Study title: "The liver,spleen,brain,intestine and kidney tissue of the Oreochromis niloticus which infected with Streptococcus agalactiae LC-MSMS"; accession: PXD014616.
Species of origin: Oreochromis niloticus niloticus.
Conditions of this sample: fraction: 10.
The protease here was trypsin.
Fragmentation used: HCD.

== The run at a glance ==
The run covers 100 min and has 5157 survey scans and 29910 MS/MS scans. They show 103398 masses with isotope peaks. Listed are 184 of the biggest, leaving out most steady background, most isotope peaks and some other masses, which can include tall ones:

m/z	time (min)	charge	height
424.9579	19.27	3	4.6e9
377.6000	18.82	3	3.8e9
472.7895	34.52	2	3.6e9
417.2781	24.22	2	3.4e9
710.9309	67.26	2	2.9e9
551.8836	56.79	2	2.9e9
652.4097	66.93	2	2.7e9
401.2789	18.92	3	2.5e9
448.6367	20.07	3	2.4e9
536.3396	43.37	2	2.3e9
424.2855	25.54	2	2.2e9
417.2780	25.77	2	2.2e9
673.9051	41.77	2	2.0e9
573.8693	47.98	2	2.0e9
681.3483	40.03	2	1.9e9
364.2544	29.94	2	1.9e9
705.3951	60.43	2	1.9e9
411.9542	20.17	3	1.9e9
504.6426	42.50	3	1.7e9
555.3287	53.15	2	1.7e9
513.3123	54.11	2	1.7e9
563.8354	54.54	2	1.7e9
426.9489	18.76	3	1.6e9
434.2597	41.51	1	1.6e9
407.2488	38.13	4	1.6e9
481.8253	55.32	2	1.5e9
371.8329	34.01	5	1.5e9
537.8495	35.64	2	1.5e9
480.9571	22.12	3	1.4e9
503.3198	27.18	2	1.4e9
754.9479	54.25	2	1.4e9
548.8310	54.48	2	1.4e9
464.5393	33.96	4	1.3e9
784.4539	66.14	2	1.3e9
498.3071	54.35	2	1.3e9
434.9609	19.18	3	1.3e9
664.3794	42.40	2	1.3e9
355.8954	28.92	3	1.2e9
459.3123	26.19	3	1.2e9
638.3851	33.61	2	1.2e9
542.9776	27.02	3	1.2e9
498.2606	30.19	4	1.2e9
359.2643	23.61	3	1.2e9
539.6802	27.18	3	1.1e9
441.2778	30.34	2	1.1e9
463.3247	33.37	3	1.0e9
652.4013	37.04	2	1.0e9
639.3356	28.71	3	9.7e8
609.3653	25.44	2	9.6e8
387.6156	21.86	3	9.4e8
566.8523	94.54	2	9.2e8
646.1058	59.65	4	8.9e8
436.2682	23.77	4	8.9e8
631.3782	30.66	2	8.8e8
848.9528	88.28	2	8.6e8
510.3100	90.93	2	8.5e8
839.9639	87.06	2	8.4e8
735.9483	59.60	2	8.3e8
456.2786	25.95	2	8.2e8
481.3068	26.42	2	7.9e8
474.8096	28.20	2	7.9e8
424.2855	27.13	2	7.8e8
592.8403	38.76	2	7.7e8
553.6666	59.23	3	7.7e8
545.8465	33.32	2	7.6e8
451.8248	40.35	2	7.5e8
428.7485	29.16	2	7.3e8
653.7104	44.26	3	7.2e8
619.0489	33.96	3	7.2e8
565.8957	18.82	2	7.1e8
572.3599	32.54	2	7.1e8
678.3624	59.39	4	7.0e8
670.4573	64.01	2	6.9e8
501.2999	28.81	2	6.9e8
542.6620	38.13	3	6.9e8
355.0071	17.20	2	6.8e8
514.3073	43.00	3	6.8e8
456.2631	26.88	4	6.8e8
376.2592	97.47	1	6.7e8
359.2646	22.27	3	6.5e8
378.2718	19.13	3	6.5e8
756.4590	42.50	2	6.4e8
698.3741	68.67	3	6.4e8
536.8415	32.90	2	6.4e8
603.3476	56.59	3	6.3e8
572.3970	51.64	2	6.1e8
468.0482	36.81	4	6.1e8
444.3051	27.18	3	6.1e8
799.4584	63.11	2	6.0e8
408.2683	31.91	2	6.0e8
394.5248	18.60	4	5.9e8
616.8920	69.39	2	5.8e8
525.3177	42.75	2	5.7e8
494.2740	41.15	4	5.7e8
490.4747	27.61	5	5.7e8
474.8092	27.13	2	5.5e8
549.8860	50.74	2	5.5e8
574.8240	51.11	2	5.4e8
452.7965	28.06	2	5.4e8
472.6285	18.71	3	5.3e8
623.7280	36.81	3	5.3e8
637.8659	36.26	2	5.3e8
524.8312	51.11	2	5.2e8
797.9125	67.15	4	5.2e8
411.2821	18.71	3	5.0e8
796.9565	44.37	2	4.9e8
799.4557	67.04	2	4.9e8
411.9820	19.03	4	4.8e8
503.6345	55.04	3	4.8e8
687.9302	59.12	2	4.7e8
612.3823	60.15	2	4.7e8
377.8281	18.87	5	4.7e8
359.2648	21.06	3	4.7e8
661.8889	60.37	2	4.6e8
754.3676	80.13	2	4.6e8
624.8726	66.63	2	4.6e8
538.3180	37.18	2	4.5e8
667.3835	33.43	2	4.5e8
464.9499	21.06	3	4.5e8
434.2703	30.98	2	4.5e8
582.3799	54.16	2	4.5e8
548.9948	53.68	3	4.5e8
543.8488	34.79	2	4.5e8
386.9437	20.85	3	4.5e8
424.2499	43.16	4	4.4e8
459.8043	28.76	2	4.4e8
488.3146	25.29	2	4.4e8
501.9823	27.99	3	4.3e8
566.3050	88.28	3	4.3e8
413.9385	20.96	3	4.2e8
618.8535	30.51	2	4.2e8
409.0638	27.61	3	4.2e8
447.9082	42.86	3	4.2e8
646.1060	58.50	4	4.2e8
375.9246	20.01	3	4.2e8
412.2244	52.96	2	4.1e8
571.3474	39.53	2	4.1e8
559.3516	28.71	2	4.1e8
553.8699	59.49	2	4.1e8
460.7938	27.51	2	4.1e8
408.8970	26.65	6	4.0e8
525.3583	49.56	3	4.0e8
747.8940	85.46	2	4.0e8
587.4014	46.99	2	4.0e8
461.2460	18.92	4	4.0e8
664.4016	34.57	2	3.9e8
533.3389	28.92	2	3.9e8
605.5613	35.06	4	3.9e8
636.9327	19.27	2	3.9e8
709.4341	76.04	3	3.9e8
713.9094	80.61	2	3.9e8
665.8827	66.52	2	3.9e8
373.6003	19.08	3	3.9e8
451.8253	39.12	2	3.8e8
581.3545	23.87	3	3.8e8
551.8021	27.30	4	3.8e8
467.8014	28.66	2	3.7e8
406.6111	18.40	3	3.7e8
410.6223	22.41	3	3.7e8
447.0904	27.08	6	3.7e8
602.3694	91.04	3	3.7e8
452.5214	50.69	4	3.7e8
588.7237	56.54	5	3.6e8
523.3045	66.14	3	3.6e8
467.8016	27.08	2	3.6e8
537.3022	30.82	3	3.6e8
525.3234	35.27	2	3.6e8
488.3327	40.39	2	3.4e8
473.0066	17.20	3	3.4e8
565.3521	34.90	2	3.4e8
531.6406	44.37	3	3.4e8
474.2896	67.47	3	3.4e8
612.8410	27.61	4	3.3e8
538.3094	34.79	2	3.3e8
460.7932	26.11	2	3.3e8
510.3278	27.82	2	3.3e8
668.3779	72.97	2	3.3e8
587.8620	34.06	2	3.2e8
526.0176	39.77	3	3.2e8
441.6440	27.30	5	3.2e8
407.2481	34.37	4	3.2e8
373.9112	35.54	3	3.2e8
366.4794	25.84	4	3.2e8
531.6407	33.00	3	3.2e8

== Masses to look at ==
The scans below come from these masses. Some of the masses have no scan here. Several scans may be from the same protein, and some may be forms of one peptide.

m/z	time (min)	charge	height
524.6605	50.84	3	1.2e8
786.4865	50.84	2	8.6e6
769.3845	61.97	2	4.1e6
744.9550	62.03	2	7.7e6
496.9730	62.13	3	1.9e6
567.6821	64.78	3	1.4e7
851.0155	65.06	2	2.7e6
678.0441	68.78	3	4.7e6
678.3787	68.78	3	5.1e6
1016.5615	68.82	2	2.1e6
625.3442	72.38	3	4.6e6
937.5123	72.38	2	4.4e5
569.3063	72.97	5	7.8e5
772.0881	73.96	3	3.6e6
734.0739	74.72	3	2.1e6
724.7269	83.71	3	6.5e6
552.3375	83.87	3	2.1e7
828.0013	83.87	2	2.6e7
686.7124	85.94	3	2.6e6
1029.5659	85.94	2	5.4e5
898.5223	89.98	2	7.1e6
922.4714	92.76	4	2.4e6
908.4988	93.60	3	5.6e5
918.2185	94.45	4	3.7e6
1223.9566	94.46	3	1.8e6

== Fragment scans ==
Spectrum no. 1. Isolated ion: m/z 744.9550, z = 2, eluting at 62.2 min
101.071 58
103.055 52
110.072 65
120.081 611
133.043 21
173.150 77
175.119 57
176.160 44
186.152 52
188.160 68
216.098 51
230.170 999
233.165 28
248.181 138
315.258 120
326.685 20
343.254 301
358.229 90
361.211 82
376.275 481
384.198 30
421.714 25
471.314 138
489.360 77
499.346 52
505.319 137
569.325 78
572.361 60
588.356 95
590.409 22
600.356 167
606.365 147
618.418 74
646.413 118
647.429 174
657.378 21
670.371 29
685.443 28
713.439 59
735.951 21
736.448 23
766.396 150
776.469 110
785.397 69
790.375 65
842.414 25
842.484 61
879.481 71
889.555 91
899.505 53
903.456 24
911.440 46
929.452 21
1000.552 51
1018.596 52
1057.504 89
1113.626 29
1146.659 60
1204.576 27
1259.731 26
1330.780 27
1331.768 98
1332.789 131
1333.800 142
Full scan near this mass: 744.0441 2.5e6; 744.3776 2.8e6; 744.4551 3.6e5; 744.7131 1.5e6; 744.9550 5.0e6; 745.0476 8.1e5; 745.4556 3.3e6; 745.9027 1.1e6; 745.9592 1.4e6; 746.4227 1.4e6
Fragment annotation:
376.275: y1 +K[+229.1629]
489.360: y2 +I
590.409: y3 +T
647.429: y4 +G
776.469: y5 +E
889.555: y6 +L
1018.596: y7 +E
1146.659: y8 +Q
343.254: b1 +[+229.1629]-L
471.314: b2 +Q
600.356: b3 +E
713.439: b4 +L
842.484: b5 +E
899.505: b6 +G
1000.552: b7 +T
1113.626: b8 +I
315.258: a1
572.361: a3
685.443: a4
735.951: p-H2O²⁺
736.448: p-NH3²⁺
101.071: imm. Q
230.170: intact tag
Putative peptide: [+229.1629]-LQELEGTIK[+229.1629] (confidence 99%)

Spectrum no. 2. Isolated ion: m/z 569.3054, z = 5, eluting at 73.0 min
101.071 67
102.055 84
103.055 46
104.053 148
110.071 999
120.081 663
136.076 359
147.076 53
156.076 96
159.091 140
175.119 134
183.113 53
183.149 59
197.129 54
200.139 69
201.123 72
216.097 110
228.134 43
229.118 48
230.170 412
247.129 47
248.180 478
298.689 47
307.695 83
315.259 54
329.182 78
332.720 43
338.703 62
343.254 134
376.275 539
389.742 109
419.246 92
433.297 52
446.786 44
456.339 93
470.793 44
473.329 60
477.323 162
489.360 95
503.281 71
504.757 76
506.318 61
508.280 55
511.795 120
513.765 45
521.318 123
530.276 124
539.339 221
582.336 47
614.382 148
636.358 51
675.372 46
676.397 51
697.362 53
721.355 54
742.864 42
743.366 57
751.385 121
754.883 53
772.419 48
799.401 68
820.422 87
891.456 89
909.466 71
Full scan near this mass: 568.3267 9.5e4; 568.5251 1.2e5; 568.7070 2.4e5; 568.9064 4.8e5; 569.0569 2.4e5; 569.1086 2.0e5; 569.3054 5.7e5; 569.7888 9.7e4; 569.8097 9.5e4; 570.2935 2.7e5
Fragment annotation:
376.275: y1 +K[+229.1629]
477.323: y2 +T
614.382: y3 +H
307.695: y3²⁺
470.793: y6²⁺ +NLV
521.318: y7²⁺ +T
530.276: b3 +[+229.1629]-DGQ
298.689: y3-H2O²⁺
329.182: LTN internal
101.071: imm. Q
104.053: imm. M
110.071: imm. H
230.170: intact tag
Putative peptide: [+229.1629]-DGQPLNM[+15.9949]ILDDGGDLTNLVHTK[+229.1629] isolated at M+2 (confidence 60%); alternatively [+229.1629]-DGQP[+15.9949]LNMILDDGGDLTNLVHTK[+229.1629] isolated at M+2 (confidence 10%)
The site of the modification is ambiguous.

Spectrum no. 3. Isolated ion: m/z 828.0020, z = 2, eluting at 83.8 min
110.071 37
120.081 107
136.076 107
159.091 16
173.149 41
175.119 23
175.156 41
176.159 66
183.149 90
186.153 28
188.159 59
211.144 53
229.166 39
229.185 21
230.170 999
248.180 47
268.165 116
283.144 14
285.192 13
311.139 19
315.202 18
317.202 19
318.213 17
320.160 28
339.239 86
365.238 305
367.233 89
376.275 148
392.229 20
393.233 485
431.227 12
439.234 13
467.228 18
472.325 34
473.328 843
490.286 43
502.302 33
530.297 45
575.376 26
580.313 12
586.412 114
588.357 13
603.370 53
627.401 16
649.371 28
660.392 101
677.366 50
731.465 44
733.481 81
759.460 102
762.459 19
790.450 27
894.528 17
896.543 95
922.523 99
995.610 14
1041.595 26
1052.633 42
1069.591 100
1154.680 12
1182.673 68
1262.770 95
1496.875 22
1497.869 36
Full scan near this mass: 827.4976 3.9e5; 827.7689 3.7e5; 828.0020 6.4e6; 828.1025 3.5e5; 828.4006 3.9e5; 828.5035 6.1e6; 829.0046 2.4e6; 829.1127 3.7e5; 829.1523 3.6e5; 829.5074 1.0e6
Fragment annotation:
376.275: y1 +K[+229.1629]
473.328: y2 +P
586.412: y3 +L
733.481: y4 +F
896.543: y5 +Y
995.610: y6 +V
1052.633: y7 +G
1262.770: y9 +PL
393.233: b1 +[+229.1629]-Y
490.286: b2 +P
603.370: b3 +L
660.392: b4 +G
759.460: b5 +V
922.523: b6 +Y
1069.591: b7 +F
1182.673: b8 +L
365.238: a1
575.376: a3
731.465: a5
894.528: a6
1041.595: a7
1154.680: a8
183.149: PL-CO internal
211.144: PL internal
268.165: PLG internal
283.144: YF-CO internal
311.139: YF internal
320.160: GVY internal
367.233: PLGV internal
467.228: GVYF internal
530.297: PLGVY internal
677.366: PLGVYF internal
120.081: imm. F
136.076: imm. Y
230.170: intact tag
Putative peptide: [+229.1629]-YPLGVYFLPK[+229.1629] (confidence 99%)

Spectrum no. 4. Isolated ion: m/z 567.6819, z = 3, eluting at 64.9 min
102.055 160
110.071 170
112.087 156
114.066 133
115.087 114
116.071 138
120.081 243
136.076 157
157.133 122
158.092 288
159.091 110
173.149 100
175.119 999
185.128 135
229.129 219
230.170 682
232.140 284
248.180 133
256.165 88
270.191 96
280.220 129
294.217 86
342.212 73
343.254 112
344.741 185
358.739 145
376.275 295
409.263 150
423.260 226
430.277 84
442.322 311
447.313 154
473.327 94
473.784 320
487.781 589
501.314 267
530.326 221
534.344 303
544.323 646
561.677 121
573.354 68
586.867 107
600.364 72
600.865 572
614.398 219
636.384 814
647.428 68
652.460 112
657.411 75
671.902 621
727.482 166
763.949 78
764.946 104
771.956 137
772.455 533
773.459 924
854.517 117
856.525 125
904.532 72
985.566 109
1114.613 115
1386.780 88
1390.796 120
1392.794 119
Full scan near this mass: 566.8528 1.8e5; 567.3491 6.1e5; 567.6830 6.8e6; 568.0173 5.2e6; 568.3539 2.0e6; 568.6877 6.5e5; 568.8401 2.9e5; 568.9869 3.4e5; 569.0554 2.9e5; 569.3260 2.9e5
Fragment annotation:
175.119: y1 +R
430.277: y4 +ALA
501.314: y5 +A
614.398: y6 +L
727.482: y7 +L
856.525: y8 +E
985.566: y9 +E
1114.613: y10 +E
294.217: b1²⁺ +[+229.1629]-K[+229.1629]
358.739: b2²⁺ +E
423.260: b3²⁺ +E
487.781: b4²⁺ +E
544.323: b5²⁺ +L
600.865: b6²⁺ +L
636.384: b7²⁺ +A
671.902: b8²⁺ +A
158.092: y1-NH3
229.129: y2-NH3
342.212: y3-NH3
561.677: p-H2O³⁺
157.133: LA-CO internal
185.128: LA internal
256.165: LAA internal
102.055: imm. E
112.087: imm. R-NH3
230.170: intact tag
Putative peptide: [+229.1629]-K[+229.1629]EEELLAALAR (confidence 99%)

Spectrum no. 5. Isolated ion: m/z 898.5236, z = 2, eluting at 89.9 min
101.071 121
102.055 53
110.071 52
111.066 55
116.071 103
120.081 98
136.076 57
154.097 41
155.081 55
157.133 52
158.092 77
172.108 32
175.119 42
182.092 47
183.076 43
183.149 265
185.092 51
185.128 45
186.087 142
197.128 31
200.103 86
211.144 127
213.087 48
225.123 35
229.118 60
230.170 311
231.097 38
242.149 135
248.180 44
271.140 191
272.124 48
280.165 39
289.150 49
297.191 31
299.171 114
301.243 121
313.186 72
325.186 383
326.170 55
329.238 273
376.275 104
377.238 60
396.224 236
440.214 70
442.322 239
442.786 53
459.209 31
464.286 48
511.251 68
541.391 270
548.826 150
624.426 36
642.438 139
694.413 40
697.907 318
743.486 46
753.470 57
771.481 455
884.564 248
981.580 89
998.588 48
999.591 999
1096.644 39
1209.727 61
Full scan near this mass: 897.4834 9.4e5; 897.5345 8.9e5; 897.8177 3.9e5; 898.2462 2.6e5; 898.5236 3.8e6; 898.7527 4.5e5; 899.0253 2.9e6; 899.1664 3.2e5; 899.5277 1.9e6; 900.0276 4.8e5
Fragment annotation:
289.150: y3 +QAA
329.238: b1 +[+229.1629]-V
442.322: b2 +I
541.391: b3 +V
642.438: b4 +T
771.481: b5 +E
884.564: b6 +I
999.591: b7 +D
1096.644: b8 +P
1209.727: b9 +I
271.140: y3-H2O
272.124: y3-NH3
624.426: b4-H2O
753.470: b5-H2O
981.580: b7-H2O
301.243: a1
743.486: a5
157.133: AL-CO internal
158.092: NA-CO internal
172.108: QA-CO internal
183.149: PI-CO internal
185.092: DP-CO internal
185.128: AL internal
186.087: NA internal
200.103: QA internal
211.144: PI internal
213.087: DP internal
229.118: ID internal
231.097: TE internal
242.149: LQ internal
299.171: INA internal
313.186: ALQ internal
325.186: PIN internal
326.170: IDP internal
396.224: PINA internal
440.214: DPIN internal
459.209: TEID internal
101.071: imm. Q
102.055: imm. E
230.170: intact tag
Putative peptide: [+229.1629]-VIVTEIDPINALQAA (confidence 99%)

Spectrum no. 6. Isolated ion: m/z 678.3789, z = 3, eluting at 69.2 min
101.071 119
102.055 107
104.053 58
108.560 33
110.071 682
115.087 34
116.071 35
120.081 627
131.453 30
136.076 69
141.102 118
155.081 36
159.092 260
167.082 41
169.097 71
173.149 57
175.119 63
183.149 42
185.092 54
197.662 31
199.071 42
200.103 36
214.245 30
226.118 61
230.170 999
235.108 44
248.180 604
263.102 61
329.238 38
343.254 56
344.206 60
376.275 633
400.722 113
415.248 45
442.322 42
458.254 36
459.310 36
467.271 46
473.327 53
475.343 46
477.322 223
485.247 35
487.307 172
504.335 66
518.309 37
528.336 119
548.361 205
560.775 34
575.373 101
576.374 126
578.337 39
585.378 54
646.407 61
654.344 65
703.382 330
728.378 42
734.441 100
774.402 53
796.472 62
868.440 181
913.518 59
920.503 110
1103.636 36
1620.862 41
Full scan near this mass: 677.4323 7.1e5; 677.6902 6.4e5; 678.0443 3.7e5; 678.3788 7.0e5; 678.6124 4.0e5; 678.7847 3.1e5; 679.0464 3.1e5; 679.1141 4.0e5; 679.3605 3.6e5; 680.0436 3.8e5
Fragment annotation:
376.275: y1 +K[+229.1629]
477.322: y2 +T
548.361: y3 +A
734.441: y4 +W
920.503: y6 +AD
487.307: b3 +[+229.1629]-SAV
703.382: b5 +TD
913.518: b7 +PL
459.310: a3
101.071: imm. Q
159.092: imm. W
230.170: intact tag
Putative peptide: [+229.1629]-SAVTDPLAQADWATK[+229.1629] isolated at M+1 (confidence 99%)

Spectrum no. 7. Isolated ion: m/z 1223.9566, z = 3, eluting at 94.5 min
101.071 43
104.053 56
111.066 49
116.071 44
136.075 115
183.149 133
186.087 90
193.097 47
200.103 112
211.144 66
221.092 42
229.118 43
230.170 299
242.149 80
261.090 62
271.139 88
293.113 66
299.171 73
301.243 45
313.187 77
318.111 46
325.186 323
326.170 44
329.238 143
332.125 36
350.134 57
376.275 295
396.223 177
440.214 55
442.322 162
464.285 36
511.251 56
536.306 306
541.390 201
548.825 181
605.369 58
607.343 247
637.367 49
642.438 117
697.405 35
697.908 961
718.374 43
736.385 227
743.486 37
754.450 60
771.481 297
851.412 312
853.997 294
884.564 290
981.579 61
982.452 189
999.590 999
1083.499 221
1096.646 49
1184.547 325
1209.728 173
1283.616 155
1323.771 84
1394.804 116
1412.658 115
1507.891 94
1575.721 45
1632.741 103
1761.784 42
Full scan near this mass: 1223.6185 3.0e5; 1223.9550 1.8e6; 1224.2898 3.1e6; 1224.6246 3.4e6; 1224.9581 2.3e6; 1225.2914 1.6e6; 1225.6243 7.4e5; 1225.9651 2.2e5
Against scan 5, this peptide measures about 1873.82 Da heavier. Shared peaks include that scan's b2, b3, b4, b5, b6, b7, b8 and b9.
Fragment annotation:
376.275: y1 +K[+229.1629]
536.306: y2 +C[+57.0215]
607.343: y3 +A
736.385: y4 +E
851.412: y5 +D
982.452: y6 +M
1083.499: y7 +T
1184.547: y8 +T
1283.616: y9 +V
1412.658: y10 +E
1575.721: y11 +Y
1632.741: y12 +G
1761.784: y13 +E
329.238: b1 +[+229.1629]-V
442.322: b2 +I
541.390: b3 +V
642.438: b4 +T
771.481: b5 +E
884.564: b6 +I
999.590: b7 +D
1096.646: b8 +P
1209.728: b9 +I
1323.771: b10 +N
1394.804: b11 +A
1507.891: b12 +L
718.374: y4-H2O
981.579: b7-H2O
301.243: a1
743.486: a5
183.149: PI-CO internal
186.087: NA internal
193.097: GY-CO internal
200.103: QA internal
211.144: PI internal
221.092: GY internal
229.118: ID internal
242.149: LQ internal
261.090: ME internal
271.139: QAA internal
293.113: YE internal
299.171: INA internal
313.187: ALQ internal
318.111: MEG internal
325.186: PIN internal
326.170: IDP internal
332.125: AME internal
350.134: EGY internal
396.223: PINA internal
440.214: DPIN internal
637.367: PINALQ internal
101.071: imm. Q
104.053: imm. M
136.075: imm. Y
230.170: intact tag
Putative peptide: [+229.1629]-VIVTEIDPINALQAAMEGYEVTTMDEAC[+57.0215]K[+229.1629] (confidence 99%)

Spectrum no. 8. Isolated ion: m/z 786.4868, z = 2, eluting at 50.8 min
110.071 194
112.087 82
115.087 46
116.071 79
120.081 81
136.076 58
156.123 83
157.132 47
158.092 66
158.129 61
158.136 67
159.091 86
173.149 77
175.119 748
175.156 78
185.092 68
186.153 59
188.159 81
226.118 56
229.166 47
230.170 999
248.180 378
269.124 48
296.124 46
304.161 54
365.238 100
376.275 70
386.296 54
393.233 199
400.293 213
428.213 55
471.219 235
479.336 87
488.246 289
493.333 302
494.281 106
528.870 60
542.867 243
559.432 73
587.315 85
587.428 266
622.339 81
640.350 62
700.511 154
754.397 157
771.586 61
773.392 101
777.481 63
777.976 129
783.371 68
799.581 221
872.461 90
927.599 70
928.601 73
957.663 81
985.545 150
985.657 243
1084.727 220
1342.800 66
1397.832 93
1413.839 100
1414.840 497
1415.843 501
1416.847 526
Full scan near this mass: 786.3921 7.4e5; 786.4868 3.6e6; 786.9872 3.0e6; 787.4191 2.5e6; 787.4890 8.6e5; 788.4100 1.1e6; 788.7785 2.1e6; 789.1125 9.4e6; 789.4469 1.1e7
Fragment annotation:
175.119: y1 +R
304.161: y2 +E
488.246: y4 +PS
587.315: y5 +V
773.392: y6 +W
872.461: y7 +V
985.545: y8 +L
587.428: b1 +[+229.1629]-K[+229.1629]
700.511: b2 +L
799.581: b3 +V
985.657: b4 +W
493.333: b4²⁺
1084.727: b5 +V
542.867: b5²⁺
158.092: y1-NH3
471.219: y4-NH3
559.432: a1
771.586: a3
957.663: a4
777.481: p-H2O²⁺
777.976: p-NH3²⁺
112.087: imm. R-NH3
159.091: imm. W
230.170: intact tag
Putative peptide: [+229.1629]-K[+229.1629]LVWVPSER (confidence 99%)

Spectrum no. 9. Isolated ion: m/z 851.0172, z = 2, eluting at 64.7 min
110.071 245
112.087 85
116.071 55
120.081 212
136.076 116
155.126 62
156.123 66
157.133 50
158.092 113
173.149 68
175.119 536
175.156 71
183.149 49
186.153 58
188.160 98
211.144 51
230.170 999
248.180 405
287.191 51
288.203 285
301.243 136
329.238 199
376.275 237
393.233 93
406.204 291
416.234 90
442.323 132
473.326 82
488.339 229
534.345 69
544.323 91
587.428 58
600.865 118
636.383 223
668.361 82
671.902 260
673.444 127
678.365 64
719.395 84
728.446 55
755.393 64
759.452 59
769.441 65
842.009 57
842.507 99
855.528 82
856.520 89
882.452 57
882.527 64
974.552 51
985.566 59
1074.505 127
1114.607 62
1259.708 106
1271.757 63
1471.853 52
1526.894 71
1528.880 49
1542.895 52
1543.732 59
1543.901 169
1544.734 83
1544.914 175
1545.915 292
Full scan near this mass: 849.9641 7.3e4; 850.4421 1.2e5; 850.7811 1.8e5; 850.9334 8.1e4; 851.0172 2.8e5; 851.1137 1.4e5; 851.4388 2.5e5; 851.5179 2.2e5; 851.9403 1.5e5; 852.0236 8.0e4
The same neutral mass as scan 4, in a different charge state and at about the same time. Recurring here: that scan's b5²⁺, b6²⁺, b7²⁺, b8²⁺, y1, y8, y9 and y10.
Fragment annotation:
175.119: y1 +R
856.520: y8
985.566: y9 +E
1114.607: y10 +E
587.428: b1 +[+229.1629]-K[+229.1629]
974.552: b4 +EEE
544.323: b5²⁺ +L
600.865: b6²⁺ +L
1271.757: b7 +A
636.383: b7²⁺
671.902: b8²⁺ +A
728.446: b9²⁺ +L
158.092: y1-NH3
842.009: p-H2O²⁺
842.507: p-NH3²⁺
112.087: imm. R-NH3
230.170: intact tag
Putative peptide: [+229.1629]-K[+229.1629]EEELLAALAR (confidence 99%)

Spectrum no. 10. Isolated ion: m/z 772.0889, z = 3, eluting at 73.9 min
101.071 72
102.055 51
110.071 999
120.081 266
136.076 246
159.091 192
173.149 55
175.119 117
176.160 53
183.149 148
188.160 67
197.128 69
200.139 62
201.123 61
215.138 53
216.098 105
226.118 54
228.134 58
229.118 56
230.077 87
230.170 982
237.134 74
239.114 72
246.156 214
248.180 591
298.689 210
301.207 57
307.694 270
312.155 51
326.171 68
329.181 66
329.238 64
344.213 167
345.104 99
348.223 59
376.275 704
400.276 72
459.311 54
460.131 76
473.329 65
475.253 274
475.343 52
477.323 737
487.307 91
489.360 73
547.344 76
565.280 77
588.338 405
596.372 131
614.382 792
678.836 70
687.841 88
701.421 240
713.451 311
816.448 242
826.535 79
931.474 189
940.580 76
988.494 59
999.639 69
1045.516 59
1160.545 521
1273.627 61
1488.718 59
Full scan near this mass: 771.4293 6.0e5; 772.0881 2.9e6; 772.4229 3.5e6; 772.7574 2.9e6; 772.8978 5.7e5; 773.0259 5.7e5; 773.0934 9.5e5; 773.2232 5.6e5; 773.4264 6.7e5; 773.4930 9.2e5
Fragment annotation:
376.275: y1 +K[+229.1629]
477.323: y2 +T
614.382: y3 +H
307.694: y3²⁺
713.451: y4 +V
826.535: y5 +L
940.580: y6 +N
344.213: b1 +[+229.1629]-N
475.253: b2 +M
588.338: b3 +I
701.421: b4 +L
816.448: b5 +D
931.474: b6 +D
988.494: b7 +G
1045.516: b8 +G
1160.545: b9 +D
1273.627: b10 +L
1488.718: b12 +TN
459.311: y2-H2O
596.372: y3-H2O
298.689: y3-H2O²⁺
348.223: y4-H2O²⁺
197.128: LT-H2O internal
200.139: NL-CO internal
201.123: LD-CO internal
215.138: LT internal
216.098: TN internal
228.134: NL internal
229.118: LD internal
230.077: DGG internal
237.134: VH internal
239.114: HT internal
329.181: LTN internal
345.104: DDGG internal
110.071: imm. H
230.170: intact tag
Putative peptide: [+229.1629]-NMILDDGGDLTNLVHTK[+229.1629] (confidence 99%)

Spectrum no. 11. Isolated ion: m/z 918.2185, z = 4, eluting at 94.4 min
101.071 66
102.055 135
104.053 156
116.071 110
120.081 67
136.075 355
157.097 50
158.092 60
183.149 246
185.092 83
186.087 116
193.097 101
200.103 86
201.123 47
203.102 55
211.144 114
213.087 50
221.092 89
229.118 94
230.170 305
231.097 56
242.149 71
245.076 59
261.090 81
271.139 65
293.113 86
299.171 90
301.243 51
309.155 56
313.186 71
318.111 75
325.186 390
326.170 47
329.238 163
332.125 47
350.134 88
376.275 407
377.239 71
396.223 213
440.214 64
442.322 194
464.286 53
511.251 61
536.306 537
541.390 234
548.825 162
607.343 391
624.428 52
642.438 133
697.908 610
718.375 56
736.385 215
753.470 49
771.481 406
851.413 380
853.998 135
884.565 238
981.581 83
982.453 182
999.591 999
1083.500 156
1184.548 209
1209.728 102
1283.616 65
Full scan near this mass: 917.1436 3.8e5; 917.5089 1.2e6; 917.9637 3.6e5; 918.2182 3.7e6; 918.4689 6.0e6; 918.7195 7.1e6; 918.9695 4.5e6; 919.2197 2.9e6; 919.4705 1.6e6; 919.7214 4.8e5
Same neutral mass as scan 7, at another charge and at about the same time. The peaks in common include that scan's y2, y3, y4, y5, y6, y7, y8 and y9.
Fragment annotation:
376.275: y1 +K[+229.1629]
536.306: y2 +C[+57.0215]
607.343: y3 +A
736.385: y4 +E
851.413: y5 +D
982.453: y6 +M
1083.500: y7 +T
1184.548: y8 +T
1283.616: y9 +V
329.238: b1 +[+229.1629]-V
442.322: b2 +I
541.390: b3 +V
642.438: b4 +T
771.481: b5 +E
884.565: b6 +I
999.591: b7 +D
1209.728: b9 +PI
718.375: y4-H2O
624.428: b4-H2O
753.470: b5-H2O
981.581: b7-H2O
301.243: a1
158.092: NA-CO internal
183.149: PI-CO internal
185.092: DP-CO internal
186.087: NA internal
193.097: GY-CO internal
200.103: QA internal
201.123: VT internal
203.102: TT internal
211.144: PI internal
213.087: DP internal
221.092: GY internal
229.118: ID internal
231.097: TE internal
242.149: LQ internal
245.076: DE internal
261.090: ME internal
271.139: QAA internal
293.113: YE internal
299.171: INA internal
313.186: ALQ internal
318.111: MEG internal
325.186: PIN internal
326.170: IDP internal
332.125: AME internal
350.134: EGY internal
396.223: PINA internal
440.214: DPIN internal
101.071: imm. Q
102.055: imm. E
104.053: imm. M
136.075: imm. Y
230.170: intact tag
Putative peptide: [+229.1629]-VIVTEIDPINALQAAMEGYEVTTMDEAC[+57.0215]K[+229.1629] (confidence 99%)

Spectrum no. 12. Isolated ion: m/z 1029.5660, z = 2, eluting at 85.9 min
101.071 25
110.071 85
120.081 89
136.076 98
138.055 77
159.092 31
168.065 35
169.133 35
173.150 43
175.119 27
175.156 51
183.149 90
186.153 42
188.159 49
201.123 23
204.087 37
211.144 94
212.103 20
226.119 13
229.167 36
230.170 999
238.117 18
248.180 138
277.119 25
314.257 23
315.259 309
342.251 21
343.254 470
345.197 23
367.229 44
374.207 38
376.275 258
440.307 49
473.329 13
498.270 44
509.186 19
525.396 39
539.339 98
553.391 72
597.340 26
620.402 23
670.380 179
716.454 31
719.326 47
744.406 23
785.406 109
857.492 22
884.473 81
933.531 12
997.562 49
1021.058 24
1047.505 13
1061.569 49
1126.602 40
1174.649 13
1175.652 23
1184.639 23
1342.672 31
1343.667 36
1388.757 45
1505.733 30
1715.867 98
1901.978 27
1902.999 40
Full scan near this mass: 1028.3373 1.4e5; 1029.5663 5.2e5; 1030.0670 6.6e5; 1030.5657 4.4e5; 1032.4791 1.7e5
Fragment annotation:
376.275: y1 +K[+229.1629]
539.339: y2 +Y
670.380: y3 +M
785.406: y4 +D
884.473: y5 +V
997.562: y6 +I
1126.602: y7 +E
1342.672: y9 +SE
1505.733: y10 +Y
1715.867: y12 +PI
343.254: b1 +[+229.1629]-L
440.307: b2 +P
553.391: b3 +I
716.454: b4 +Y
1061.569: b7 +SEE
1174.649: b8 +I
1388.757: b10 +VD
315.259: a1
525.396: a3
1021.058: p-NH3²⁺
183.149: PI-CO internal
211.144: PI internal
374.207: PIY internal
509.186: YSEE internal
719.326: PIYSEE internal
136.076: imm. Y
230.170: intact tag
1343.667: y9 M+1
Putative peptide: [+229.1629]-LPIYSEEIVDMYK[+229.1629] (confidence 99%)

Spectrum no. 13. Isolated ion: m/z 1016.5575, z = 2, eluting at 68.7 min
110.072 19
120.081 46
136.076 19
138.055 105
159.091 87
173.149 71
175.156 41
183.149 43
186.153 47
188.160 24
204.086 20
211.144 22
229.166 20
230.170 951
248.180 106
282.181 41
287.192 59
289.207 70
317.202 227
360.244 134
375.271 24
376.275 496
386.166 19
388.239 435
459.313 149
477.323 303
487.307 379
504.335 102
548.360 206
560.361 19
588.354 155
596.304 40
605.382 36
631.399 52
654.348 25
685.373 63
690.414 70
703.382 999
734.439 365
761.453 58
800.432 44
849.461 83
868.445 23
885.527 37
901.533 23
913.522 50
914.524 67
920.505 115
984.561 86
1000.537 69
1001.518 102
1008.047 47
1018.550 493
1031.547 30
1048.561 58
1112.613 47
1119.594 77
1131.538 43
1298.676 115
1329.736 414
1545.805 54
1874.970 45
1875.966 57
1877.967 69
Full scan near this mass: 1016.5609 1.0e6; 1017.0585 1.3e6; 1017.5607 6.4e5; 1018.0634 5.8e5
Fragment annotation:
376.275: y1 +K[+229.1629]
477.323: y2 +T
548.360: y3 +A
734.439: y4 +W
849.461: y5 +D
920.505: y6 +A
1048.561: y7 +Q
1119.594: y8 +A
1329.736: y10 +PL
1545.805: y12 +TD
317.202: b1 +[+229.1629]-S
388.239: b2 +A
487.307: b3 +V
588.354: b4 +T
703.382: b5 +D
800.432: b6 +P
913.522: b7 +L
984.561: b8 +A
1112.613: b9 +Q
1298.676: b11 +AD
685.373: b5-H2O
289.207: a1
360.244: a2
459.313: a3
560.361: a4
885.527: a7
1008.047: p-NH3²⁺
183.149: PL-CO internal
211.144: PL internal
282.181: PLA internal
386.166: AQAD internal
596.304: PLAQAD internal
159.091: imm. W
230.170: intact tag
Putative peptide: [+229.1629]-SAVTDPLAQADWATK[+229.1629] (confidence 99%)

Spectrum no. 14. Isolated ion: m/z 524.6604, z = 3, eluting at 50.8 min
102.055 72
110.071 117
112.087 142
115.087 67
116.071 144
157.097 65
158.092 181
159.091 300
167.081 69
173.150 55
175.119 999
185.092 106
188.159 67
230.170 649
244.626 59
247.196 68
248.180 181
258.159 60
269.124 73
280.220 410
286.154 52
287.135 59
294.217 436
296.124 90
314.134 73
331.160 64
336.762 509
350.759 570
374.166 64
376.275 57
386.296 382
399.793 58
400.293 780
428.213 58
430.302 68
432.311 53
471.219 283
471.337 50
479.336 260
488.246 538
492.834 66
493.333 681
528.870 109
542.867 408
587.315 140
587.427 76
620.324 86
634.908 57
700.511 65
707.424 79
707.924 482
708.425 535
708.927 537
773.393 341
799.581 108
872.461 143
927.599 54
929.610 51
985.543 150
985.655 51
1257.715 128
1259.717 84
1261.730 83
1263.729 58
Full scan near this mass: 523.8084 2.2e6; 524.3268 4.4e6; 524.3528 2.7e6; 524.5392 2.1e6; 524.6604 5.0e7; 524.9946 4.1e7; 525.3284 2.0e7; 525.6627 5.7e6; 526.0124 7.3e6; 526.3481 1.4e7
The same neutral mass as scan 8, in a different charge state and at about the same time. The peaks in common include that scan's b4²⁺, b5²⁺, y1, y4, y5, y6, y7 and y8.
Fragment annotation:
175.119: y1 +R
488.246: y4 +PSE
244.626: y4²⁺
587.315: y5 +V
773.393: y6 +W
872.461: y7 +V
985.543: y8 +L
587.427: b1 +[+229.1629]-K[+229.1629]
294.217: b1²⁺
700.511: b2 +L
350.759: b2²⁺
799.581: b3 +V
400.293: b3²⁺
985.655: b4 +W
493.333: b4²⁺
542.867: b5²⁺ +V
634.908: b7²⁺ +PS
158.092: y1-NH3
286.154: y2-H2O
287.135: y2-NH3
374.166: y3-NH3
471.219: y4-NH3
157.097: PS-CO internal
167.081: PS-H2O internal
185.092: PS internal
296.124: PSE-H2O internal
314.134: PSE internal
102.055: imm. E
112.087: imm. R-NH3
159.091: imm. W
230.170: intact tag
Putative peptide: [+229.1629]-K[+229.1629]LVWVPSER (confidence 99%)

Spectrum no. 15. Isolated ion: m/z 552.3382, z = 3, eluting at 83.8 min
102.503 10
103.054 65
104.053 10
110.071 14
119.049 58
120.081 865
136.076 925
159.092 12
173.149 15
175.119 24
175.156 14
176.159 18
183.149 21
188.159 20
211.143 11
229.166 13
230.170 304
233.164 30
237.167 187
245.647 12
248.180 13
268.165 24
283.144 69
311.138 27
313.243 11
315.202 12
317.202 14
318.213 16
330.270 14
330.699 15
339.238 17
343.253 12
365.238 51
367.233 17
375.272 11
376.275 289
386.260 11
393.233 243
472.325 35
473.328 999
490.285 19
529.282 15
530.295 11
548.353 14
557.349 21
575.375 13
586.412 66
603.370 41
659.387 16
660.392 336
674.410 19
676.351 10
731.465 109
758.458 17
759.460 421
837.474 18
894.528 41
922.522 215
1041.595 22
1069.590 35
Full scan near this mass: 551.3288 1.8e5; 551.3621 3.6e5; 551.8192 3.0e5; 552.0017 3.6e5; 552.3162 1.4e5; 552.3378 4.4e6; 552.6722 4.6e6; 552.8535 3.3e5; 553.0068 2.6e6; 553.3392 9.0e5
The same neutral mass as scan 3, at another charge and at about the same time. Recurring here: scan 3's b3, b4, b5, b6, b7, y1, y2 and y3.
Fragment annotation:
376.275: y1 +K[+229.1629]
473.328: y2 +P
237.167: y2²⁺
586.412: y3 +L
393.233: b1 +[+229.1629]-Y
490.285: b2 +P
603.370: b3 +L
660.392: b4 +G
759.460: b5 +V
922.522: b6 +Y
1069.590: b7 +F
365.238: a1
575.375: a3
731.465: a5
894.528: a6
1041.595: a7
183.149: PL-CO internal
211.143: PL internal
268.165: PLG internal
283.144: YF-CO internal
311.138: YF internal
367.233: PLGV internal
530.295: PLGVY internal
120.081: imm. F
136.076: imm. Y
230.170: intact tag
Putative peptide: [+229.1629]-YPLGVYFLPK[+229.1629] (confidence 99%)

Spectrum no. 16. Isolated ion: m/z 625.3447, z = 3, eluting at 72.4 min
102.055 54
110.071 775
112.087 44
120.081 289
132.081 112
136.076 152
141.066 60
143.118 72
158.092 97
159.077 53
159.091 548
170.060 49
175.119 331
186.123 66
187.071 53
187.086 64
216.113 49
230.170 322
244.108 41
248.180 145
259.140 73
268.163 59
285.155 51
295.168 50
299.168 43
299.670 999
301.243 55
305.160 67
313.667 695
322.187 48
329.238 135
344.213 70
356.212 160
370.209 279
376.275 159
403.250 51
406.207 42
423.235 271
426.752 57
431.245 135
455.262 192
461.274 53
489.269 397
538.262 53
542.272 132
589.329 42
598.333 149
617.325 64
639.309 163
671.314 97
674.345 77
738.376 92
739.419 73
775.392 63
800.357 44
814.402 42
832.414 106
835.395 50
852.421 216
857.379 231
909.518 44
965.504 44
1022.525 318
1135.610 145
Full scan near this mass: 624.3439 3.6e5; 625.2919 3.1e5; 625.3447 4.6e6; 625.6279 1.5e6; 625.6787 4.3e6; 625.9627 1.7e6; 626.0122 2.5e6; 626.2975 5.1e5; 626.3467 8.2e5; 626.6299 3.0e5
Fragment annotation:
175.119: y1 +R
423.235: y3 +FT
538.262: y4 +D
639.309: y5 +T
738.376: y6 +V
852.421: y7 +N
965.504: y8 +I
1022.525: y9 +G
1135.610: y10 +L
329.238: b1 +[+229.1629]-V
489.269: b2 +C[+57.0215]
313.667: b3²⁺ +H
739.419: b4 +L
370.209: b4²⁺
426.752: b5²⁺ +L
909.518: b6 +G
455.262: b6²⁺
158.092: y1-NH3
259.140: y2-NH3
406.207: y3-NH3
835.395: y7-NH3
301.243: a1
461.274: a2
598.333: a3
285.155: GIN internal
110.071: imm. H
112.087: imm. R-NH3
120.081: imm. F
230.170: intact tag
Putative peptide: [+229.1629]-VC[+57.0215]HLLGINVTDFTR (confidence 99%)
Another precursor seems to contribute: [+229.1629]-NSWGTGWGEEGYFR [z=3] - y2 322.187, b2 431.245, y4 542.272, b3 617.325, y5 671.314, b4 674.345, b5 775.392, y6 800.357, b6 832.414, y7 857.379

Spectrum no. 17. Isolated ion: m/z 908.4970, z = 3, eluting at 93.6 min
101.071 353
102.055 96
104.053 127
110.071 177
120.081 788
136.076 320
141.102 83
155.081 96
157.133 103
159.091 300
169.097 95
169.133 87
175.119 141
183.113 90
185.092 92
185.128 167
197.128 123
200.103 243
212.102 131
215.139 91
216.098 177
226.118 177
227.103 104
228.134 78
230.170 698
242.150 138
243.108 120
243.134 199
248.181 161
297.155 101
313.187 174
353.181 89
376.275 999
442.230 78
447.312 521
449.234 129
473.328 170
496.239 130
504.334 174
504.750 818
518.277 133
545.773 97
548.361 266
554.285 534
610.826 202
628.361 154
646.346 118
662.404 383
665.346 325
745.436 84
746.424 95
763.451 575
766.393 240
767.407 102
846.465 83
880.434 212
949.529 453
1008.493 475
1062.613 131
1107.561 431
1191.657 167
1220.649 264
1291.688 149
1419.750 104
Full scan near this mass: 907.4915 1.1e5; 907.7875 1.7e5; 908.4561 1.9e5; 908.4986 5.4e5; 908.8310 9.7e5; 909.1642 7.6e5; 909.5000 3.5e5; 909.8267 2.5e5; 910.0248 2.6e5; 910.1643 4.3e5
Fragment annotation:
376.275: y1 +K[+229.1629]
447.312: y2 +A
548.361: y3 +T
662.404: y4 +N
763.451: y5 +T
949.529: y6 +W
1062.613: y7 +L
1191.657: y8 +E
518.277: b3 +[+229.1629]-SNS
665.346: b4 +F
766.393: b5 +T
880.434: b6 +N
1008.493: b7 +Q
1107.561: b8 +V
1220.649: b9 +L
1291.688: b10 +A
1419.750: b11 +Q
745.436: y5-H2O
746.424: y5-NH3
157.133: LA-CO internal
185.128: LA internal
200.103: AQ internal
215.139: IE-CO internal
216.098: TN internal
228.134: QV internal
242.150: QI internal
243.108: NQ internal
243.134: IE internal
313.187: LAQ internal
442.230: AQIE internal
101.071: imm. Q
102.055: imm. E
120.081: imm. F
159.091: imm. W
230.170: intact tag
Putative peptide: [+229.1629]-SNSFTNQVLAQIELWTNTAK[+229.1629] (confidence 99%)

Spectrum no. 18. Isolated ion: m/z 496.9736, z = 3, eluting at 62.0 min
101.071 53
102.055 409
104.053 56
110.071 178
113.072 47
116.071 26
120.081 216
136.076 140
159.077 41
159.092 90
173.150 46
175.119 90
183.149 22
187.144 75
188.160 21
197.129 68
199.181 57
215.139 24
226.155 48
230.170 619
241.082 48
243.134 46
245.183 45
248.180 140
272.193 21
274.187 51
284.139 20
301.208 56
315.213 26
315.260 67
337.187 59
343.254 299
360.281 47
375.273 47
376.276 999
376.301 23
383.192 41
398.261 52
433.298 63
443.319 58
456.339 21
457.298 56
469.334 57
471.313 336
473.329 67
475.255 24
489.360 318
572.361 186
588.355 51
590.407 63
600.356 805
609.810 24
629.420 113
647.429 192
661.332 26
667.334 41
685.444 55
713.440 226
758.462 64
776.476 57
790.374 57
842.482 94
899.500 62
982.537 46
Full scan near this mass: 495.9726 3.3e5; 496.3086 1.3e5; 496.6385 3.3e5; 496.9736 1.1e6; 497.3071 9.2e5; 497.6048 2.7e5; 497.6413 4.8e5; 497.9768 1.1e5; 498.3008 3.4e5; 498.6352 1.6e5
Same neutral mass as scan 1, at another charge and at about the same time. Recurring here: scan 1's b4, b5, b6, y1, y2, y3, y4 and y5.
Fragment annotation:
376.276: y1 +K[+229.1629]
489.360: y2 +I
245.183: y2²⁺
590.407: y3 +T
647.429: y4 +G
776.476: y5 +E
343.254: b1 +[+229.1629]-L
471.313: b2 +Q
600.356: b3 +E
713.440: b4 +L
842.482: b5 +E
899.500: b6 +G
629.420: y4-H2O
315.213: y4-H2O²⁺
758.462: y5-H2O
982.537: b7-H2O
315.260: a1
443.319: a2
572.361: a3
685.444: a4
159.077: GT internal
187.144: TI-CO internal
197.129: TI-H2O internal
215.139: TI internal
243.134: EL internal
101.071: imm. Q
102.055: imm. E
230.170: intact tag
Putative peptide: [+229.1629]-LQELEGTIK[+229.1629] (confidence 99%)

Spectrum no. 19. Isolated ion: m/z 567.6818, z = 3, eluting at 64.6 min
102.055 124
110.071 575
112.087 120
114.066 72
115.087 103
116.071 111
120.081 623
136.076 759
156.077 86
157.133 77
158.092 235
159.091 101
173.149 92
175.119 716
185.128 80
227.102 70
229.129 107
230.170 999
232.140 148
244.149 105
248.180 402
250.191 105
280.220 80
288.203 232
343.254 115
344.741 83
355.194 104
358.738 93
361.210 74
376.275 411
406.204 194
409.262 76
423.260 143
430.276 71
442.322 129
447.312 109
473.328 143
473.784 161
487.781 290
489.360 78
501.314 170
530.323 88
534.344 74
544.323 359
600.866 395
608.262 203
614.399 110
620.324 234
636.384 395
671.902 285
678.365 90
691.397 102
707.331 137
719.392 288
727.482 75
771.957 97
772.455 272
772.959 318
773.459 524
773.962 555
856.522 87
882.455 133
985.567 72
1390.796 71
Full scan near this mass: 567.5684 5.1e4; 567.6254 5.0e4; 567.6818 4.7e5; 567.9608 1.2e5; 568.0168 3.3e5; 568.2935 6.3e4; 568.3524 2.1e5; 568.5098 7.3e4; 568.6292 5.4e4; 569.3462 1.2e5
The same precursor as scan 4 and at about the same time. Recurring here: that scan's b8²⁺, y1, y4, y5, y6, y7, y8 and y9.
Fragment annotation:
175.119: y1 +R
430.276: y4 +ALA
501.314: y5 +A
614.399: y6 +L
727.482: y7 +L
856.522: y8 +E
985.567: y9 +E
358.738: b2²⁺ +[+229.1629]-K[+229.1629]E
423.260: b3²⁺ +E
487.781: b4²⁺ +E
544.323: b5²⁺ +L
600.866: b6²⁺ +L
636.384: b7²⁺ +A
671.902: b8²⁺ +A
158.092: y1-NH3
229.129: y2-NH3
102.055: imm. E
112.087: imm. R-NH3
230.170: intact tag
Putative peptide: [+229.1629]-K[+229.1629]EEELLAALAR (confidence 99%)

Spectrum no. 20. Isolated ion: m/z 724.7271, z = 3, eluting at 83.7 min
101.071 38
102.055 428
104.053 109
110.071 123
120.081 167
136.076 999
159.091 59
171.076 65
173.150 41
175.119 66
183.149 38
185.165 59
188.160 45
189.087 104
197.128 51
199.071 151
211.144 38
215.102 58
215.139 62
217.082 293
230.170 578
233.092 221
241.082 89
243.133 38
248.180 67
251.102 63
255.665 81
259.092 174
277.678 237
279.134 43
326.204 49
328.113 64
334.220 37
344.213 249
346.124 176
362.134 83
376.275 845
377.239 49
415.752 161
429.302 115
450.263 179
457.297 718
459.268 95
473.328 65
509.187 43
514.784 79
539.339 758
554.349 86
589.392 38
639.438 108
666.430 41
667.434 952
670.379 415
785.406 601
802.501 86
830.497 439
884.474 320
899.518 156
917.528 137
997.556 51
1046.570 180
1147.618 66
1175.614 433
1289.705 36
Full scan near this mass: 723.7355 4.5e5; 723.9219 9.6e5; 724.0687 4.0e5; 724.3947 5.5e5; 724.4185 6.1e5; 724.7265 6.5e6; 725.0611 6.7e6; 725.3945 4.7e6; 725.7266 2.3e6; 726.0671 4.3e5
Compared with scan 12, the neutral mass is about 114.04 Da heavier. The peaks in common include scan 12's y1, y2, y3, y4, y5 and y6. Moved by the same mass: scan 12's b1 to 457.297 (b2 here), b2 to 554.349 (b3 here), b3 to 667.434 (b4 here), b4 to 830.497 (b5 here), b7 to 1175.614 (b8 here).
Fragment annotation:
376.275: y1 +K[+229.1629]
539.339: y2 +Y
670.379: y3 +M
785.406: y4 +D
884.474: y5 +V
997.556: y6 +I
344.213: b1 +[+229.1629]-N
457.297: b2 +L
554.349: b3 +P
667.434: b4 +I
830.497: b5 +Y
917.528: b6 +S
1046.570: b7 +E
1175.614: b8 +E
899.518: b6-H2O
429.302: a2
639.438: a4
802.501: a5
1147.618: a8
183.149: LP-CO internal
189.087: SE-CO internal
199.071: SE-H2O internal
211.144: LP internal
215.102: VD internal
215.139: EI-CO internal
217.082: SE internal
233.092: YS-H2O internal
241.082: EE-H2O internal
243.133: EI internal
251.102: YS internal
259.092: EE internal
328.113: SEE-H2O internal
346.124: SEE internal
509.187: YSEE internal
102.055: imm. E
104.053: imm. M
136.076: imm. Y
230.170: intact tag
Putative peptide: [+229.1629]-NLPIYSEEIVDMYK[+229.1629] (confidence 99%)

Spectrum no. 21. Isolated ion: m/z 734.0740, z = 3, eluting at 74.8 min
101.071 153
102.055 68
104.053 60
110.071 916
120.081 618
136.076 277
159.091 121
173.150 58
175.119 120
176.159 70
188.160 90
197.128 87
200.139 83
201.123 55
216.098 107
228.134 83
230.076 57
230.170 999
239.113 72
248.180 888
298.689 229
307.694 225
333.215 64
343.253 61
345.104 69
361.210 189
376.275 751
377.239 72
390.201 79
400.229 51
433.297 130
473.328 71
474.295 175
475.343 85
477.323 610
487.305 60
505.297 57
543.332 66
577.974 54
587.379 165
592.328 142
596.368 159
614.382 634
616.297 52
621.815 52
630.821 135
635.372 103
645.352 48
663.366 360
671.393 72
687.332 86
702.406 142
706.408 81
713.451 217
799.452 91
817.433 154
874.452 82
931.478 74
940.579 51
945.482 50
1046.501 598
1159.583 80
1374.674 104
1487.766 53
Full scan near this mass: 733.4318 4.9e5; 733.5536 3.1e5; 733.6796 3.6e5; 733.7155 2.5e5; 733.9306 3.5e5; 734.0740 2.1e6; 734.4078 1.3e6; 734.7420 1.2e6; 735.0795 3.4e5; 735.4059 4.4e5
Against scan 10, the neutral mass is about 114.04 Da lighter. Recurring here: that scan's y1, y2, y3, y3²⁺, y4 and y6. Shifted by that mass: scan 10's b2 to 361.210 (b1 here), b3 to 474.295 (b2 here), b4 to 587.379 (b3 here), b5 to 702.406 (b4 here), b6 to 817.433 (b5 here).
Fragment annotation:
376.275: y1 +K[+229.1629]
477.323: y2 +T
614.382: y3 +H
307.694: y3²⁺
713.451: y4 +V
940.579: y6 +NL
635.372: y9²⁺ +DLT
361.210: b1 +[+229.1629]-M
474.295: b2 +I
587.379: b3 +L
702.406: b4 +D
817.433: b5 +D
874.452: b6 +G
931.478: b7 +G
1046.501: b8 +D
1159.583: b9 +L
1374.674: b11 +TN
1487.766: b12 +L
596.368: y3-H2O
298.689: y3-H2O²⁺
333.215: a1
200.139: NL-CO internal
216.098: TN internal
228.134: NL internal
230.076: DGG internal
239.113: HT internal
345.104: DDGG internal
104.053: imm. M
110.071: imm. H
230.170: intact tag
Putative peptide: [+229.1629]-MILDDGGDLTNLVHTK[+229.1629] (confidence 99%)

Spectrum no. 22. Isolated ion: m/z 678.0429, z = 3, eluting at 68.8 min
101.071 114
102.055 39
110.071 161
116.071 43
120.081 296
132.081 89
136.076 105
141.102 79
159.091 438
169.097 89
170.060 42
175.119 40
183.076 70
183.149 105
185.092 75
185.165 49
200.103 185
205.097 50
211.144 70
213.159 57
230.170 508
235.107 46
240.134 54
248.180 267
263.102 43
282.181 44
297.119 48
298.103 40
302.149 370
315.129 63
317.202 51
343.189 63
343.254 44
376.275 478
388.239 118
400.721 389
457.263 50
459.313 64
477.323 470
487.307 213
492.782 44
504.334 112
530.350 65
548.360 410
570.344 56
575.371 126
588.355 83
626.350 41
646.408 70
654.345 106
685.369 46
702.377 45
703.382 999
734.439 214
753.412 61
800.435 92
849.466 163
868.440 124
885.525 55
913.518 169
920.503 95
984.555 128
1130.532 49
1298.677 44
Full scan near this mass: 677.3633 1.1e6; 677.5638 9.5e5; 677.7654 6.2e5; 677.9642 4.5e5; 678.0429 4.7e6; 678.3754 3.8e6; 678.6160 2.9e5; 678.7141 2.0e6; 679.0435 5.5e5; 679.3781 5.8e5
The same neutral mass as scan 13, at another charge and at about the same time. Shared peaks include that scan's b8, b11, y1, y2, y3, y4, y5 and y6.
Fragment annotation:
376.275: y1 +K[+229.1629]
477.323: y2 +T
548.360: y3 +A
734.439: y4 +W
849.466: y5 +D
920.503: y6 +A
317.202: b1 +[+229.1629]-S
388.239: b2 +A
487.307: b3 +V
588.355: b4 +T
703.382: b5 +D
800.435: b6 +P
913.518: b7 +L
984.555: b8 +A
1298.677: b11 +QAD
530.350: y3-H2O
570.344: b4-H2O
685.369: b5-H2O
459.313: a3
885.525: a7
183.149: PL-CO internal
200.103: AQ internal
211.144: PL internal
282.181: PLA internal
315.129: QAD internal
101.071: imm. Q
159.091: imm. W
230.170: intact tag
Putative peptide: [+229.1629]-SAVTDPLAQADWATK[+229.1629] (confidence 99%)

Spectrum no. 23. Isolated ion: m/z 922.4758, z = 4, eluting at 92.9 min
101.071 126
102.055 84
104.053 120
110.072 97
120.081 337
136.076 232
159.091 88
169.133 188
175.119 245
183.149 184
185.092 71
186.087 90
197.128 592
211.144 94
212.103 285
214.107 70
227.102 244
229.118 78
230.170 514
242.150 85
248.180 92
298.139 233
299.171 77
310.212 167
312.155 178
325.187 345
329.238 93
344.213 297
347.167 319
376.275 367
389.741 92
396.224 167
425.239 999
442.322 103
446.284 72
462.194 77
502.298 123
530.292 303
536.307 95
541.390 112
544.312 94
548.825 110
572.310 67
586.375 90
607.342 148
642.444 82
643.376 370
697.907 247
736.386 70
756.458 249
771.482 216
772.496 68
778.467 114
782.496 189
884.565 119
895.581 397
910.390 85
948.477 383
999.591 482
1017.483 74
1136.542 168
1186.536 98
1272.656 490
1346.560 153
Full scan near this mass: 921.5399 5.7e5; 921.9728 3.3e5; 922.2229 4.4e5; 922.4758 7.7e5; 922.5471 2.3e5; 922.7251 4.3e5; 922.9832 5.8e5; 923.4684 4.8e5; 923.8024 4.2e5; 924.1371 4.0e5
Fragment annotation:
376.275: y1 +K[+229.1629]
536.307: y2 +C[+57.0215]
607.342: y3 +A
736.386: y4 +E
329.238: b1 +[+229.1629]-V
442.322: b2 +I
541.390: b3 +V
642.444: b4 +T
771.482: b5 +E
884.565: b6 +I
999.591: b7 +D
1136.542: y8-CH4SO
101.071: imm. Q
102.055: imm. E
104.053: imm. M
136.076: imm. Y
230.170: intact tag
Putative peptide: [+229.1629]-VIVTEIDPINALQAAMEGYEVTTM[+15.9949]DEAC[+57.0215]K[+229.1629] isolated at M+1 (confidence 70%); alternatively [+229.1629]-VIVTEIDPINALQAAM[+15.9949]EGYEVTTMDEAC[+57.0215]K[+229.1629] isolated at M+1 (confidence 20%)
The site of the modification is ambiguous.

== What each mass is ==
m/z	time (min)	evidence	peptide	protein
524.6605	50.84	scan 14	[+229.1629]-K[+229.1629]LVWVPSER	MYH9
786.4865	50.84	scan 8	[+229.1629]-K[+229.1629]LVWVPSER	MYH9
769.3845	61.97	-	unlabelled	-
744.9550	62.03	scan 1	[+229.1629]-LQELEGTIK[+229.1629]	a variant or close relative of MYH9
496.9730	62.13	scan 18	[+229.1629]-LQELEGTIK[+229.1629]	a variant or close relative of MYH9
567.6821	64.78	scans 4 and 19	[+229.1629]-K[+229.1629]EEELLAALAR	a variant or close relative of MYH9
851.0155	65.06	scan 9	[+229.1629]-K[+229.1629]EEELLAALAR	a variant or close relative of MYH9
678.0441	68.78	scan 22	[+229.1629]-SAVTDPLAQADWATK[+229.1629]	a variant or close relative of MYH9
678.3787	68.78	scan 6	[+229.1629]-SAVTDPLAQADWATK[+229.1629] isolated at M+1	a variant or close relative of MYH9
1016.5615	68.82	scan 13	[+229.1629]-SAVTDPLAQADWATK[+229.1629]	a variant or close relative of MYH9
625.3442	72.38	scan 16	[+229.1629]-VC[+57.0215]HLLGINVTDFTR	a variant or close relative of MYH9
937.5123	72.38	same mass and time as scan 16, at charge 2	[+229.1629]-VC[+57.0215]HLLGINVTDFTR	a variant or close relative of MYH9
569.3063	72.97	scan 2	[+229.1629]-DGQPLNM[+15.9949]ILDDGGDLTNLVHTK[+229.1629] isolated at M+2 (uncertain)	AHCY, if the peptide is right
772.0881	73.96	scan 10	[+229.1629]-NMILDDGGDLTNLVHTK[+229.1629]	AHCY
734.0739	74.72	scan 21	[+229.1629]-MILDDGGDLTNLVHTK[+229.1629]	AHCY
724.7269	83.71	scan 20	[+229.1629]-NLPIYSEEIVDMYK[+229.1629]	MYH9
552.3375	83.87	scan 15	[+229.1629]-YPLGVYFLPK[+229.1629]	AHCY
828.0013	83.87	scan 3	[+229.1629]-YPLGVYFLPK[+229.1629]	AHCY
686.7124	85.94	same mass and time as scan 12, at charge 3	[+229.1629]-LPIYSEEIVDMYK[+229.1629]	MYH9
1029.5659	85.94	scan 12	[+229.1629]-LPIYSEEIVDMYK[+229.1629]	MYH9
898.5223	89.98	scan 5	[+229.1629]-VIVTEIDPINALQAA	AHCY
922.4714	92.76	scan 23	[+229.1629]-VIVTEIDPINALQAAMEGYEVTTM[+15.9949]DEAC[+57.0215]K[+229.1629] isolated at M+1 (site uncertain)	AHCY
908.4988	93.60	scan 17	[+229.1629]-SNSFTNQVLAQIELWTNTAK[+229.1629]	AHCY
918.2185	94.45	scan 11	[+229.1629]-VIVTEIDPINALQAAMEGYEVTTMDEAC[+57.0215]K[+229.1629]	AHCY
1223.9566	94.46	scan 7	[+229.1629]-VIVTEIDPINALQAAMEGYEVTTMDEAC[+57.0215]K[+229.1629]	AHCY

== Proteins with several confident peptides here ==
- Scans 1, 4, 6, 8, 9, 12, 13, 14, 16, 18, 19, 20 and 22: 7 peptides of Myosin-9 (MYH9, A0A669EBV6) or of its close relatives.
- Scans 3, 5, 7, 10, 11, 15, 17, 21 and 23: 6 peptides of adenosylhomocysteinase (AHCY, A0A669D1Q0). These scans cover residues 129-145, 242-270 and 362-391 of its 435 residues. Scan 2 may belong here too.